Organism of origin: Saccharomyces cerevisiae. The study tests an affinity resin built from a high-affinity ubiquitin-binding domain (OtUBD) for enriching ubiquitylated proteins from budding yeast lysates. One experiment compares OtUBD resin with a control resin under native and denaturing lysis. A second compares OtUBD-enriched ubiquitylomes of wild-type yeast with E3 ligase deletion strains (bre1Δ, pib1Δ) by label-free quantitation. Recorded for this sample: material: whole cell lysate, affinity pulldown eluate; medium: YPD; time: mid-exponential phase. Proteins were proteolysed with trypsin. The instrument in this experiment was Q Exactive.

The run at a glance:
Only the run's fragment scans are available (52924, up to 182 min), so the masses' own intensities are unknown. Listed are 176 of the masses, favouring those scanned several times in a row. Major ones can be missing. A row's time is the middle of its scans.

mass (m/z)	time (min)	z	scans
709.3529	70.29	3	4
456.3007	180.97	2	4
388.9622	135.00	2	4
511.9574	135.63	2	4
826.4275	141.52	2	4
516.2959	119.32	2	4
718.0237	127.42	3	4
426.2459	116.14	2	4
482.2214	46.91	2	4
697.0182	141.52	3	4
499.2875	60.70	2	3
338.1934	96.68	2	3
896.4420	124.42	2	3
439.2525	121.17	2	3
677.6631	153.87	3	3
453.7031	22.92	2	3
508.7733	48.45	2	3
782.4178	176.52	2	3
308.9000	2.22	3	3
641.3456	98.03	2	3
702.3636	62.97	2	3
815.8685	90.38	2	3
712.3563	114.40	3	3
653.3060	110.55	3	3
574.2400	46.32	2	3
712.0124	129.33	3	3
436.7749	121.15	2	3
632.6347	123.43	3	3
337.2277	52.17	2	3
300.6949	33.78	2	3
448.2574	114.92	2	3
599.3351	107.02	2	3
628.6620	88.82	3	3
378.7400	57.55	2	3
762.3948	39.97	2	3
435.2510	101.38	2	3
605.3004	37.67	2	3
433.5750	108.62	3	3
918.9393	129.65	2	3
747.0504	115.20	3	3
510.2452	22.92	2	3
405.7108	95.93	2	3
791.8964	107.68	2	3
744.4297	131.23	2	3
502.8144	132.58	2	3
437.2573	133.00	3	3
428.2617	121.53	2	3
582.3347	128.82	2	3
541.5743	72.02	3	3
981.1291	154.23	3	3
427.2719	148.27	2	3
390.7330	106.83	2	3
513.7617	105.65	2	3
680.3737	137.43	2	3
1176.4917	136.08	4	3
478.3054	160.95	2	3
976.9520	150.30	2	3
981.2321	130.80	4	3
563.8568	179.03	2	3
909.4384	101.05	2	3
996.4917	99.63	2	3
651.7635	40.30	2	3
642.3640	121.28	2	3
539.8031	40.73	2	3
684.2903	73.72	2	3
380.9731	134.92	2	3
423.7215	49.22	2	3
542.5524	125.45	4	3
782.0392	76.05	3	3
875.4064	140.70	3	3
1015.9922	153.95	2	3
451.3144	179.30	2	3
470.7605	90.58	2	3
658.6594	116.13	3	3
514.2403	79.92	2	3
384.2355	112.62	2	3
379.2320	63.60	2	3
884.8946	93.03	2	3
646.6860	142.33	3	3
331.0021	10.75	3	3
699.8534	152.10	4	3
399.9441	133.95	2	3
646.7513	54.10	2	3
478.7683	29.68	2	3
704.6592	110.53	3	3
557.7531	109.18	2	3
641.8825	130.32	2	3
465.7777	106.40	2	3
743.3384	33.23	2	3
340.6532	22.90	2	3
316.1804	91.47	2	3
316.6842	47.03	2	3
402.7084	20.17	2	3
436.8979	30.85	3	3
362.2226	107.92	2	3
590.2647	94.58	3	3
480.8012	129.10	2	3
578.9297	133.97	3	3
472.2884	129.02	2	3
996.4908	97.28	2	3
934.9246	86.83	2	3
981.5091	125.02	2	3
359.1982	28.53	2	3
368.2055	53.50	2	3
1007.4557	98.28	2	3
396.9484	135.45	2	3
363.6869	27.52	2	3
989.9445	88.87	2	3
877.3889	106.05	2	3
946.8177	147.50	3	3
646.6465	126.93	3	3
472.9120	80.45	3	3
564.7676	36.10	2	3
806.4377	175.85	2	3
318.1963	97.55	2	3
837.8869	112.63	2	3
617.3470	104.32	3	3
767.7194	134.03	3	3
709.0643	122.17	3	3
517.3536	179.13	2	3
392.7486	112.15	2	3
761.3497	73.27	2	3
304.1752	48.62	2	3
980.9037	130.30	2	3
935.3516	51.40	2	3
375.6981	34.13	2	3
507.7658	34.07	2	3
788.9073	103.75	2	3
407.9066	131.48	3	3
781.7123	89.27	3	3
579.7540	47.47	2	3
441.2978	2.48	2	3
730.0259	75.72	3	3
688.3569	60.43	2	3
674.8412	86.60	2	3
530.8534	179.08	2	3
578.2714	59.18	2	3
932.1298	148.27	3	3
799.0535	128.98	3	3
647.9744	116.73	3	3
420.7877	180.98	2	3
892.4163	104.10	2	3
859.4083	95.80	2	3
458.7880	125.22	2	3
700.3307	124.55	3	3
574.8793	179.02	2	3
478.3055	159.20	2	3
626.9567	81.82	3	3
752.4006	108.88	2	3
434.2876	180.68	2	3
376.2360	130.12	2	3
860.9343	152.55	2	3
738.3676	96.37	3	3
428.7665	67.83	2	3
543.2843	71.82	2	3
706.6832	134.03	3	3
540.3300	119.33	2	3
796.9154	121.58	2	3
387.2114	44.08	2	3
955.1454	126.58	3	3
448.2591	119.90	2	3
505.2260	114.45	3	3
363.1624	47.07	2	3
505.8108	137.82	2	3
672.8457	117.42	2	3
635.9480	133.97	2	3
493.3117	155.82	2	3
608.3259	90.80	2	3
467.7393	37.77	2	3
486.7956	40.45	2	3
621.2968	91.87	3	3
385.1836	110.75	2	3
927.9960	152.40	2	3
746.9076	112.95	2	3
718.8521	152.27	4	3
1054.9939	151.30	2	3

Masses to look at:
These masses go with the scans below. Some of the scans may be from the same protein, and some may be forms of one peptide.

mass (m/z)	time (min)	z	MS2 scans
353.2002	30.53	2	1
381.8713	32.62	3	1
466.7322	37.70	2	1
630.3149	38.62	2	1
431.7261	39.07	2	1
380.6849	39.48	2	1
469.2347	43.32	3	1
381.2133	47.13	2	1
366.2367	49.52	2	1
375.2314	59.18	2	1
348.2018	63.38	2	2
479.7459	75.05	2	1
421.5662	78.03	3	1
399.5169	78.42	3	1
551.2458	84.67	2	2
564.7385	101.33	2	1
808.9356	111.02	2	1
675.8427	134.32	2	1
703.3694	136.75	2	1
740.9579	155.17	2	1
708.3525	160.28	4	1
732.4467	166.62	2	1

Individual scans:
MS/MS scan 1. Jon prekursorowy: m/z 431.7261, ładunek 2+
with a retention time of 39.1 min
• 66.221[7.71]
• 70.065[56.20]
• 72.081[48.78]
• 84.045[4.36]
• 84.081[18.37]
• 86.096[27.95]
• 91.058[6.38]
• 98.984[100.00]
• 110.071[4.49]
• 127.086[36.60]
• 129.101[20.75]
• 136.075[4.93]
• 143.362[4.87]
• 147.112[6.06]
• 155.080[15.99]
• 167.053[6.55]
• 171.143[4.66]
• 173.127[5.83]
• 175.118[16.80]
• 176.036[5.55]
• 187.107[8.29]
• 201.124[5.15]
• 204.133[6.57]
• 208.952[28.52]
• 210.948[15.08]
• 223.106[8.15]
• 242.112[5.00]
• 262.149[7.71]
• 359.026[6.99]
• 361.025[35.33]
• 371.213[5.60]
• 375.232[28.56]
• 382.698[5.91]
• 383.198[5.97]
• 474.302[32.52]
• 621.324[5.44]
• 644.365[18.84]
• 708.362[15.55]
Ranked matches:
* GPSM[Oxidation]VLSR 99%
Protein: Periodic tryptophan protein 1 (PWP1, P21304)
Fragment matches: y1 = 175.118, y2 = 262.149, y3 = 375.232, y4 = 474.302, y6 = 708.362, b2 = 155.080, b3 = 242.112, y6-CH4SO = 644.365, a2 = 127.086, internal LS-CO = 173.127, internal LS = 201.124, immonium P = 70.065, immonium V = 72.081, immonium L/I = 86.096

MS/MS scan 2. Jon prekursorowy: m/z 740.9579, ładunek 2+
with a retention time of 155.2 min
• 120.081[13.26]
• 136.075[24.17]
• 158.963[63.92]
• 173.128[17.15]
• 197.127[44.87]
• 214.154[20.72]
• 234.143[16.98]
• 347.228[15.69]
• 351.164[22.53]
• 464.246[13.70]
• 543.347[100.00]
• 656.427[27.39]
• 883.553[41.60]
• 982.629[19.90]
Ranked matches:
* QLGSLVNIIPVISK 90%
Protein: Cell division control protein 11 (CDC11, P32458)
Fragment matches: y2 = 234.143, y3 = 347.228, y5 = 543.347, y6 = 656.427, y8 = 883.553, y9 = 982.629, a2 = 214.154, internal PV = 197.127

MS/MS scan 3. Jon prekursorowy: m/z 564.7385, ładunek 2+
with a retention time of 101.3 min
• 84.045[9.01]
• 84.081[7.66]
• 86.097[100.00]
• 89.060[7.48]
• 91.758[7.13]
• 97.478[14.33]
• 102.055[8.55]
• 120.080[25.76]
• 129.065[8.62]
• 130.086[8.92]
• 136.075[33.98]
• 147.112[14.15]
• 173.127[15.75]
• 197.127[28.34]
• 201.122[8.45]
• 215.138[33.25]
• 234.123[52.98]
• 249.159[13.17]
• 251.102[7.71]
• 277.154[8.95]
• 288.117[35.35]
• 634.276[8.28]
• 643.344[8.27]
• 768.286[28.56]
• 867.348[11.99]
Ranked matches:
* NFVIDEC[Methylthio]DK 90%
Protein: ATP-dependent RNA helicase SUB2 (SUB2, Q07478)
Fragment matches: y1 = 147.112, y6 = 768.286, b7 = 867.348, y1-NH3 = 130.086, a2 = 234.123, immonium E-H2O = 84.045, immonium K-NH3 = 84.081, immonium L/I = 86.097, immonium E = 102.055, immonium F = 120.080

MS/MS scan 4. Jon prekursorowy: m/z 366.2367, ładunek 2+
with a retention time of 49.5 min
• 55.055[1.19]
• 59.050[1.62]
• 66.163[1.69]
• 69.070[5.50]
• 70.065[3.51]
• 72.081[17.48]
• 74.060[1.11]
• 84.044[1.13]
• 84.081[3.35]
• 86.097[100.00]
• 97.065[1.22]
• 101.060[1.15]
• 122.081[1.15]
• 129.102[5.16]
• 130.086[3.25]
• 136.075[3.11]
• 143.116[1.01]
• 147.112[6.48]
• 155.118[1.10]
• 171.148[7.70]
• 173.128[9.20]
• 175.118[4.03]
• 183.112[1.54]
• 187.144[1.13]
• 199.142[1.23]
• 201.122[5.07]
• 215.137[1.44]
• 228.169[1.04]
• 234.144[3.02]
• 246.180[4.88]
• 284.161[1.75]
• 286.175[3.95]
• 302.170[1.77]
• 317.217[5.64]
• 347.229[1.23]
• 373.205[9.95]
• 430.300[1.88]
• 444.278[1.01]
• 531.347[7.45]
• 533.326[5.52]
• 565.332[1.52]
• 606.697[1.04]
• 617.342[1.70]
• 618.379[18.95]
Ranked matches:
* ISTLAVK 99%
Protein: Cytochrome b-c1 complex subunit 2, mitochondrial (QCR2, P07257)
Fragment matches: y1 = 147.112, y2 = 246.180, y3 = 317.217, y4 = 430.300, y5 = 531.347, y6 = 618.379, b2 = 201.122, b3 = 302.170, y1-H2O = 129.102, y1-NH3 = 130.086, y2-H2O = 228.169, b2-H2O = 183.112, b3-H2O = 284.161, a2 = 173.128, internal TL-CO = 187.144, internal TL = 215.137, internal TLA = 286.175, internal STLA = 373.205, immonium V = 72.081, immonium T = 74.060, immonium K-NH3 = 84.081, immonium L/I = 86.097

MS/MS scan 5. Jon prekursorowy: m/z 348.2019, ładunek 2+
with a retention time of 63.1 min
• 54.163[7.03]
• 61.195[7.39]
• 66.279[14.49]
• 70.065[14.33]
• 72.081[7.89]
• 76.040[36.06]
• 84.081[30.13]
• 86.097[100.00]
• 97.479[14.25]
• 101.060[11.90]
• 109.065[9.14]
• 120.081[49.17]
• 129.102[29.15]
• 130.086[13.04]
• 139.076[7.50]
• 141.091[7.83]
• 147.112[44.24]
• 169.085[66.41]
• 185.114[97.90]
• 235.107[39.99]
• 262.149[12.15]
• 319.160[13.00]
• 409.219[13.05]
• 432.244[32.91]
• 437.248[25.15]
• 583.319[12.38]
Ranked matches: unidentified

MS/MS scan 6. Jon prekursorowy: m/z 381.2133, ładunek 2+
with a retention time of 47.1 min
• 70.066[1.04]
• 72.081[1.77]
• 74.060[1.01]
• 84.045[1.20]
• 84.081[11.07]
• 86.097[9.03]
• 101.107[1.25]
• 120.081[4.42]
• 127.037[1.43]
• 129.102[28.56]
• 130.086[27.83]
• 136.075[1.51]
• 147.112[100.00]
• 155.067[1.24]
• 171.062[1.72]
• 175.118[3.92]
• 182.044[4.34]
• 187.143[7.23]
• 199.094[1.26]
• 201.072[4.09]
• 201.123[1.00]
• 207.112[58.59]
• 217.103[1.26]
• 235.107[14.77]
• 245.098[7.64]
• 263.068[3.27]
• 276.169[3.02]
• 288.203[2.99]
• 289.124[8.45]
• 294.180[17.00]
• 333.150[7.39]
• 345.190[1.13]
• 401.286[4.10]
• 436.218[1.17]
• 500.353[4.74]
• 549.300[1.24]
Ranked matches: not identified

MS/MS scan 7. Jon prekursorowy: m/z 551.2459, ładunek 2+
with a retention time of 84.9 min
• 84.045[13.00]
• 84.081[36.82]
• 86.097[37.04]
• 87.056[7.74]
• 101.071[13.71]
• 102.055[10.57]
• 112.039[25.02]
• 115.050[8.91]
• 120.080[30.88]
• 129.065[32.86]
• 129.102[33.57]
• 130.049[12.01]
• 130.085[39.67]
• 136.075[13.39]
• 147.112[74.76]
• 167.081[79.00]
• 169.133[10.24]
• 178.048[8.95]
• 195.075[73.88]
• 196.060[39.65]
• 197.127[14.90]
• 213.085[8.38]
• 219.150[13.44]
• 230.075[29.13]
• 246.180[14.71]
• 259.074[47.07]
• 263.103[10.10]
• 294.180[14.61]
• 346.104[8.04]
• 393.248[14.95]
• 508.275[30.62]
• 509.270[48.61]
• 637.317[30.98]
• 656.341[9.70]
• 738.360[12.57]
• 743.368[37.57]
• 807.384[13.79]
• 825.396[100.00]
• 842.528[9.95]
Ranked matches:
* EM[Oxidation]STEDFVK 90%
Protein: Small ribosomal subunit protein uS19 (RPS15, Q01855)
Fragment matches: y1 = 147.112, y2 = 246.180, y3 = 393.248, y4 = 508.275, y5 = 637.317, y6 = 738.360, y7 = 825.396, y1-H2O = 129.102, y1-NH3 = 130.085, y7-H2O = 807.384, b2-CH4SO = 213.085, b2-H2O = 259.074, b3-H2O = 346.104, a1 = 102.055, internal DF = 263.103, immonium E-H2O = 84.045, immonium K-NH3 = 84.081, immonium F = 120.080

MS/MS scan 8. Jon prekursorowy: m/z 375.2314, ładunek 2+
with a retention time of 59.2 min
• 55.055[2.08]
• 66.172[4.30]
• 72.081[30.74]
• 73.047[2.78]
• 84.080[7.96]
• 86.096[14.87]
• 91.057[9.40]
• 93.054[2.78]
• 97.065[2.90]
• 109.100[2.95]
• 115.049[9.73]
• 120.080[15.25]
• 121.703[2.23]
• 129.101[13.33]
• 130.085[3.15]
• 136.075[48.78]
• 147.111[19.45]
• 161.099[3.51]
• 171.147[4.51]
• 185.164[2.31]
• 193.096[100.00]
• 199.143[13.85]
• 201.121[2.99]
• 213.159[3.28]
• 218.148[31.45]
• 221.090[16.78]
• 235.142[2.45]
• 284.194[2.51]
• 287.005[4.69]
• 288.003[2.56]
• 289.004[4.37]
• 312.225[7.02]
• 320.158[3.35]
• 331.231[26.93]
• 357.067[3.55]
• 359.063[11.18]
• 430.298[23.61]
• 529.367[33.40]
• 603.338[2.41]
Ranked matches:
* GYVVLAK 99%
Protein: Aldehyde reductase YPR1 (YPR1, Q12458)
Fragment matches: y1 = 147.111, y2 = 218.148, y3 = 331.231, y4 = 430.298, y5 = 529.367, b2 = 221.090, b3 = 320.158, y1-H2O = 129.101, y1-NH3 = 130.085, y2-NH3 = 201.121, a2 = 193.096, internal VV-CO = 171.147, internal VL-CO = 185.164, internal VV = 199.143, internal VL = 213.159, internal VLA = 284.194, internal VVL = 312.225, immonium V = 72.081, immonium K-NH3 = 84.080, immonium L/I = 86.096, immonium Y = 136.075

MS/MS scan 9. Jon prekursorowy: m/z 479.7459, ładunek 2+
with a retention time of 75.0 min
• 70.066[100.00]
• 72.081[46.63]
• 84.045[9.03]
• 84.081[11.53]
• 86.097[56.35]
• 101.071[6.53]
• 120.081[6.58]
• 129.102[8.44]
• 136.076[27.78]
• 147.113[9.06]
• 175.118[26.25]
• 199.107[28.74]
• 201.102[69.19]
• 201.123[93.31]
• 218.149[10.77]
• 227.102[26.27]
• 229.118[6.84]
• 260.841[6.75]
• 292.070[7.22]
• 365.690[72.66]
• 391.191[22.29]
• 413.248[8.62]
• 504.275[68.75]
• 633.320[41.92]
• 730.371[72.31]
Ranked matches:
* DLPELTDR 99%
Protein: Ubiquitin-binding protein CUE5 (CUE5, Q08412)
Fragment matches: y1 = 175.118, y3 = 391.191, y4 = 504.275, y5 = 633.320, y6 = 730.371, y6 2+ = 365.690, b2 = 229.118, a2 = 201.123, internal PE-CO = 199.107, internal PE = 227.102, immonium P = 70.066, immonium E-H2O = 84.045, immonium L/I = 86.097

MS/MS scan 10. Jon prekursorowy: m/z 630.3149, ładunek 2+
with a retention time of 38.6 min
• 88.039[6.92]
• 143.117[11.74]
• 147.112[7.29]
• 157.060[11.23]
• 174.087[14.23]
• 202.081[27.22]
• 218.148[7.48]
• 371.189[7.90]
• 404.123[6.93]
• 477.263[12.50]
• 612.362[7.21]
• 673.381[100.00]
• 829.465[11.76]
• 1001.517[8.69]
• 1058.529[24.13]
Ranked matches:
* NSGGDGVPVSTAAK 99%
Protein: Eisosome protein 1 (EIS1, Q05050)
Fragment matches: y1 = 147.112, y2 = 218.148, y5 = 477.263, y7 = 673.381, y9 = 829.465, y11 = 1001.517, y12 = 1058.529, b2 = 202.081, a2 = 174.087, immonium D = 88.039

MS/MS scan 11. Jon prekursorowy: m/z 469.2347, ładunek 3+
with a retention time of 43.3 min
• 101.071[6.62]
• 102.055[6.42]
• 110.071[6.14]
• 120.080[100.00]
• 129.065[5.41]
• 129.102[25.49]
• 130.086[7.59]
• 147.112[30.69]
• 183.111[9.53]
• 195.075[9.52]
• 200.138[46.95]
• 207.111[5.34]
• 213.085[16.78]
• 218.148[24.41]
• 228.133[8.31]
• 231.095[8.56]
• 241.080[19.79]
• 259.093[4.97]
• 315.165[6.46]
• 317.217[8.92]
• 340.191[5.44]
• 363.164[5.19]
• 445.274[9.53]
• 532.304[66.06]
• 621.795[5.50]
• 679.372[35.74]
Ranked matches: unknown

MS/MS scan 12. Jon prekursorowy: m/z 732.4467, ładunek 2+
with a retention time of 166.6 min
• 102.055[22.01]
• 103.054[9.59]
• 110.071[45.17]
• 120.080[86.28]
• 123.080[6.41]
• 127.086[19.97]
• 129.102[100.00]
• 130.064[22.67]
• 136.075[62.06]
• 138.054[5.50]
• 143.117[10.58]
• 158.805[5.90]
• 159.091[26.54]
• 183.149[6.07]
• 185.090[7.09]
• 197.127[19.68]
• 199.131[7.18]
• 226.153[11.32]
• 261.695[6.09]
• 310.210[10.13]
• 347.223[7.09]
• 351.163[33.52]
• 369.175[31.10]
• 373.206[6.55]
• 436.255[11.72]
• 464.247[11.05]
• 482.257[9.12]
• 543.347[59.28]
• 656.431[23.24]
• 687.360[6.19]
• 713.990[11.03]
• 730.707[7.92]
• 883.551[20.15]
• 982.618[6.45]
Against scan 2, the neutral mass is about 17.02 Da lighter. Recurring here: that scan's y3, y5, y6, y8 and y9.
Ranked matches:
* [Gln->pyro-Glu]-QLGSLVNIIPVISK 90%
Protein: Cell division control protein 11 (CDC11, P32458)
Fragment matches: y3 = 347.223, y5 = 543.347, y6 = 656.431, y8 = 883.551, y9 = 982.618, b4 = 369.175, b5 = 482.257, y1-H2O = 129.102, b4-H2O = 351.163, b5-H2O = 464.247, a2 = 197.127, internal IPV = 310.210

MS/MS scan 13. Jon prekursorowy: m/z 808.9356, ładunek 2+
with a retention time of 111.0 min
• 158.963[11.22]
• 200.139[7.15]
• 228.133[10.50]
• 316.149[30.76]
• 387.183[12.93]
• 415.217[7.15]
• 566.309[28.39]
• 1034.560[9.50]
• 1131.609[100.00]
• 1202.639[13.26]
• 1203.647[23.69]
Ranked matches:
* VTDVAPPINVSTTFR 90%
Protein: Uncharacterized trans-sulfuration enzyme YHR112C (YHR112C, P38716)
Fragment matches: y9 = 1034.560, y10 = 1131.609, y10 2+ = 566.309, y11 = 1202.639, b3 = 316.149, b4 = 415.217, internal IN-CO = 200.139, internal IN = 228.133, internal TDVA = 387.183

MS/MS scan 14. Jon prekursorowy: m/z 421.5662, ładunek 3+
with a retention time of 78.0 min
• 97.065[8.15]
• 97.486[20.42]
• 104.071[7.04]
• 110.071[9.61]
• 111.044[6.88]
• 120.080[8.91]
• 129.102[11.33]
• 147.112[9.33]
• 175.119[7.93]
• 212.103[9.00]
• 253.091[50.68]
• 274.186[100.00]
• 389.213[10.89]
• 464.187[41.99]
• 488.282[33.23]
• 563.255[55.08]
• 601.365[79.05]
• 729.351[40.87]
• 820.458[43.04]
Ranked matches:
* HDPNVVLVDVR 99%
Protein: Thiosulfate:glutathione sulfurtransferase (RDL1, Q12305)
Fragment matches: y1 = 175.119, y2 = 274.186, y3 = 389.213, y4 = 488.282, y5 = 601.365, b2 = 253.091, b4 = 464.187, b5 = 563.255, internal PN = 212.103, immonium H = 110.071

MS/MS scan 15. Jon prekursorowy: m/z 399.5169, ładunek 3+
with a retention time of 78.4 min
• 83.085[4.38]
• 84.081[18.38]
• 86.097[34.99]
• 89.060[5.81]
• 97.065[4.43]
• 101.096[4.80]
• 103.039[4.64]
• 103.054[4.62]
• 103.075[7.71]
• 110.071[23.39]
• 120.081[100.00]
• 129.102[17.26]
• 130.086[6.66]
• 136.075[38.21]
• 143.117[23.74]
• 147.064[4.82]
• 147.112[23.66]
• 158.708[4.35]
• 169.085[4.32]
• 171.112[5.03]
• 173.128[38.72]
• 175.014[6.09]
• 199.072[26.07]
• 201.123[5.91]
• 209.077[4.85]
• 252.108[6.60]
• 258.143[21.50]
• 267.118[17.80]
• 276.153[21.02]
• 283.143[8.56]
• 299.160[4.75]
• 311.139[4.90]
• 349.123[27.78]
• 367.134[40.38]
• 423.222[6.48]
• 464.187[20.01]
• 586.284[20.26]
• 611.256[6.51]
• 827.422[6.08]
Ranked matches:
* HNDPFYFEK 99%
Protein: Chorismate synthase ARO2 (ARO2, P28777)
Fragment matches: y1 = 147.112, y2 = 276.153, y3 = 423.222, y4 = 586.284, b2 = 252.108, b3 = 367.134, b4 = 464.187, b5 = 611.256, y1-H2O = 129.102, y1-NH3 = 130.086, y2-H2O = 258.143, b3-H2O = 349.123, internal FY-CO = 283.143, internal FY = 311.139, immonium K-NH3 = 84.081, immonium H = 110.071, immonium F = 120.081, immonium Y = 136.075

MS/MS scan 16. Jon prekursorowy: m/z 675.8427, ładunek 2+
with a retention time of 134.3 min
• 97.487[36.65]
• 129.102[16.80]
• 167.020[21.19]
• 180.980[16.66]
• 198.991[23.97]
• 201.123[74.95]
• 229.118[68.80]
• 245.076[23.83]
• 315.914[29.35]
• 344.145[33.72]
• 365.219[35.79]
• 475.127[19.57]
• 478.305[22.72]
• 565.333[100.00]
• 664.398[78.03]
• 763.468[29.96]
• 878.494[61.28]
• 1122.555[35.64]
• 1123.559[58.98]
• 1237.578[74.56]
Ranked matches:
* IDDEDVVSLFAK 99%
Protein: Ribosome-interacting GTPase 2 (RBG2, P53295)
Fragment matches: y3 = 365.219, y4 = 478.305, y5 = 565.333, y6 = 664.398, y7 = 763.468, y8 = 878.494, y10 = 1122.555, y11 = 1237.578, b2 = 229.118, b3 = 344.145, y1-H2O = 129.102, a2 = 201.123, internal DE = 245.076, internal DDED = 475.127

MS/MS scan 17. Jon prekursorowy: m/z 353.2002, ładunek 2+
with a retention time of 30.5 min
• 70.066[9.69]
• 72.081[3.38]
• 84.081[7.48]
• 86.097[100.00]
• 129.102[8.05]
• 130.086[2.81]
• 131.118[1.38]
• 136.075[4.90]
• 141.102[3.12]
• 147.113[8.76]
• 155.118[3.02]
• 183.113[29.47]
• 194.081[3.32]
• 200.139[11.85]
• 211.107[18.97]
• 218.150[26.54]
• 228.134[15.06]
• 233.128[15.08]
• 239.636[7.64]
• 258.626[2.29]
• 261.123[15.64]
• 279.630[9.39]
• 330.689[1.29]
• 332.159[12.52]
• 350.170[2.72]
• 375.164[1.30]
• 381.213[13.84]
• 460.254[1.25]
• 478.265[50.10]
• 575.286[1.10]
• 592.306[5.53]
Ranked matches: no reliable match

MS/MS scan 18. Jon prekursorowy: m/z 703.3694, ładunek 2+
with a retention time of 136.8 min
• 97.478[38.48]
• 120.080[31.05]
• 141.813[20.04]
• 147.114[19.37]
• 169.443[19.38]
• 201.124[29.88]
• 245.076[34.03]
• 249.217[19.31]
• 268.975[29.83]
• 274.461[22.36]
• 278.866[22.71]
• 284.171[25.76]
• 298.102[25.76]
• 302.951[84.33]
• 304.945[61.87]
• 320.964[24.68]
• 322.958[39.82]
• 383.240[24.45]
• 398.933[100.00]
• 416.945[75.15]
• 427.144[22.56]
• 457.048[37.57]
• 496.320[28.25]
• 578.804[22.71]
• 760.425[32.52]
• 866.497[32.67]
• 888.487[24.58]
Ranked matches:
* [Gln->pyro-Glu]-QADEIEQILVHK 99%
Protein: Actin-related protein 2/3 complex subunit 4 (ARC19, P33204)
Fragment matches: y1 = 147.114, y2 = 284.171, y3 = 383.240, y4 = 496.320, y7 = 866.497, b3 = 298.102, b4 = 427.144

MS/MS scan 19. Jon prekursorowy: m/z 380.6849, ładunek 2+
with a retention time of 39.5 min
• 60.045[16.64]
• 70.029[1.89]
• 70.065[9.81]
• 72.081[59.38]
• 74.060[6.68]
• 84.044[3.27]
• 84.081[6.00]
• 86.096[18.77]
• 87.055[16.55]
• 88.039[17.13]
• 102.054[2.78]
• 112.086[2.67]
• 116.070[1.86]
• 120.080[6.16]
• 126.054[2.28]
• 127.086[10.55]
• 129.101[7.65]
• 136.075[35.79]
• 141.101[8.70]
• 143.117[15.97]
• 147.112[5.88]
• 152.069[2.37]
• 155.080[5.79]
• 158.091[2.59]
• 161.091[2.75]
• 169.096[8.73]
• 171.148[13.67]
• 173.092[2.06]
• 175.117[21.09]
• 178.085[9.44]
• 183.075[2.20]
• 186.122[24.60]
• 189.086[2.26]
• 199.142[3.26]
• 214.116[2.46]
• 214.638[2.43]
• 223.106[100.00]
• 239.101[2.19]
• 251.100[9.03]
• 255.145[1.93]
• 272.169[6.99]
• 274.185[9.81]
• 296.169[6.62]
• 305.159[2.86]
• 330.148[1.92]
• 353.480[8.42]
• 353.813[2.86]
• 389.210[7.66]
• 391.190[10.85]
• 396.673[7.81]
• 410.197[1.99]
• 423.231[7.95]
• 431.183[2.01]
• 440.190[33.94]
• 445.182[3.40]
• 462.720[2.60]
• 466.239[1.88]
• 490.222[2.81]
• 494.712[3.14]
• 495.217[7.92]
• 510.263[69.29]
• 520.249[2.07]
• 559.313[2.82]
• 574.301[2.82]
Ranked matches: unassigned

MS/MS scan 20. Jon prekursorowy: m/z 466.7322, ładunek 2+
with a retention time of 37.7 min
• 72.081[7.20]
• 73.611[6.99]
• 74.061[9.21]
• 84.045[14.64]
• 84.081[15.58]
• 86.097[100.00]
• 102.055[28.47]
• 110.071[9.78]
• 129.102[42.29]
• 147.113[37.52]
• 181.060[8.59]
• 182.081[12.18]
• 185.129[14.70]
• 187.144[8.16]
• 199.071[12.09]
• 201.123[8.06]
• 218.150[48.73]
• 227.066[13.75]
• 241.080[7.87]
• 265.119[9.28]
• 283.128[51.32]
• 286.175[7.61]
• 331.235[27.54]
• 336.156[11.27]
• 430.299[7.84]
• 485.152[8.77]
Ranked matches:
* EDEEVLAK 98%
Protein: ATP-dependent RNA helicase SUB2 (SUB2, Q07478)
Fragment matches: y1 = 147.113, y2 = 218.150, y3 = 331.235, y4 = 430.299, y1-H2O = 129.102, y2-NH3 = 201.123, b2-H2O = 227.066, b4-H2O = 485.152, a1 = 102.055, internal LA = 185.129, immonium V = 72.081, immonium E-H2O = 84.045, immonium K-NH3 = 84.081, immonium L/I = 86.097

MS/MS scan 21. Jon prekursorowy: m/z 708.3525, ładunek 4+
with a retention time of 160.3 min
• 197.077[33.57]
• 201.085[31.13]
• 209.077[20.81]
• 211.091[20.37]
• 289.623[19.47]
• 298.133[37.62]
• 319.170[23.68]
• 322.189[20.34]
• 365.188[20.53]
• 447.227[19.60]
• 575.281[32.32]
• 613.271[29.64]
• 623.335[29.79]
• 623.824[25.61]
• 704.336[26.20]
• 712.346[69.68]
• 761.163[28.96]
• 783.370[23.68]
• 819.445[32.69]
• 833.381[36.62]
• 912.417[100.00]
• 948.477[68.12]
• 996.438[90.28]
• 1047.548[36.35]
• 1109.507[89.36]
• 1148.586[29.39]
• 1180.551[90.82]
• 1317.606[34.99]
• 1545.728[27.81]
Ranked matches:
* HLNM[Oxidation]TVAELFLDIHAIYEEQQGSR 99%
Protein: Transposon Ty1-ER1 Gag-Pol polyprotein (TY1B-ER1, Q03612) (or a close relative)
Fragment matches: y3 = 319.170, y4 = 447.227, y5 = 575.281, y6 = 704.336, y7 = 833.381, y8 = 996.438, y9 = 1109.507, y10 = 1180.551, y11 = 1317.606, y13 = 1545.728, b3 = 365.188, b5 = 613.271, b6 = 712.346, b7 = 783.370, b8 = 912.417, b5-H2O 2+ = 298.133, internal AE = 201.085

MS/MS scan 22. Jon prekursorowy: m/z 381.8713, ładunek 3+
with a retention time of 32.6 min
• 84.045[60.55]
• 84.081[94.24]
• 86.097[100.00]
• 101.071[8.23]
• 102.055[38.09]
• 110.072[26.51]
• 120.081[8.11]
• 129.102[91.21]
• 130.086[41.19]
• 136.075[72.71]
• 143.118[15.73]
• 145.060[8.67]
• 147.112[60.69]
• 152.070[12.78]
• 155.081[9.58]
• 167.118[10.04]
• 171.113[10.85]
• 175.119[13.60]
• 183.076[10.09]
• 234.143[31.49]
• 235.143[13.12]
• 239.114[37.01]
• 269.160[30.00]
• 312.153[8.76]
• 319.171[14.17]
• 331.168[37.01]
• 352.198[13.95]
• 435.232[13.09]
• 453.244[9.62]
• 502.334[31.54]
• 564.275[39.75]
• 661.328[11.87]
Ranked matches:
* THLTESQISK 99%
Protein: Uncharacterized protein YMR178W (YMR178W, Q03219)
Fragment matches: y1 = 147.112, y2 = 234.143, b2 = 239.114, b3 = 352.198, b4 = 453.244, y1-H2O = 129.102, y1-NH3 = 130.086, b4-H2O = 435.232, b5-H2O = 564.275, immonium E-H2O = 84.045, immonium K-NH3 = 84.081, immonium L/I = 86.097, immonium Q = 101.071, immonium E = 102.055, immonium H = 110.072

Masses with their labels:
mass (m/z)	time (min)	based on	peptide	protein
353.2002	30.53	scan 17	unknown	-
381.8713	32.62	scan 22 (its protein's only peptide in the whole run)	THLTESQISK	YMR178W (rests on one peptide)
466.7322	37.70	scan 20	EDEEVLAK	SUB2
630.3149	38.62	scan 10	NSGGDGVPVSTAAK	EIS1
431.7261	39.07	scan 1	GPSM[Oxidation]VLSR	PWP1
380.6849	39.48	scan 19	unknown	-
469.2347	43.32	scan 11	unknown	-
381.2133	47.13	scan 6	unknown	-
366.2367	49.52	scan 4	ISTLAVK	QCR2
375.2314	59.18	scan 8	GYVVLAK	YPR1
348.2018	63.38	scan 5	unknown	-
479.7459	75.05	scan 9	DLPELTDR	CUE5
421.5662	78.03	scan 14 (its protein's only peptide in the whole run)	HDPNVVLVDVR	RDL1 (rests on one peptide)
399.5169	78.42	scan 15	HNDPFYFEK	ARO2
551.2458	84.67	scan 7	EM[Oxidation]STEDFVK	RPS15
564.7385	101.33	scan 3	NFVIDEC[Methylthio]DK	SUB2
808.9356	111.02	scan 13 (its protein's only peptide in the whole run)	VTDVAPPINVSTTFR	YHR112C (rests on one peptide)
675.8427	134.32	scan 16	IDDEDVVSLFAK	RBG2
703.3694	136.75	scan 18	[Gln->pyro-Glu]-QADEIEQILVHK	ARC19
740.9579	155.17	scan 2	QLGSLVNIIPVISK	CDC11
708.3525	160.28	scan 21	HLNM[Oxidation]TVAELFLDIHAIYEEQQGSR	TY1B-ER1 (or a close relative)
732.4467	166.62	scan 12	[Gln->pyro-Glu]-QLGSLVNIIPVISK	CDC11

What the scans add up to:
- Scans 3 and 20: 2 peptides of ATP-dependent RNA helicase SUB2 (SUB2, Q07478). These scans cover residues 211-219 and 414-421 of its 446 residues.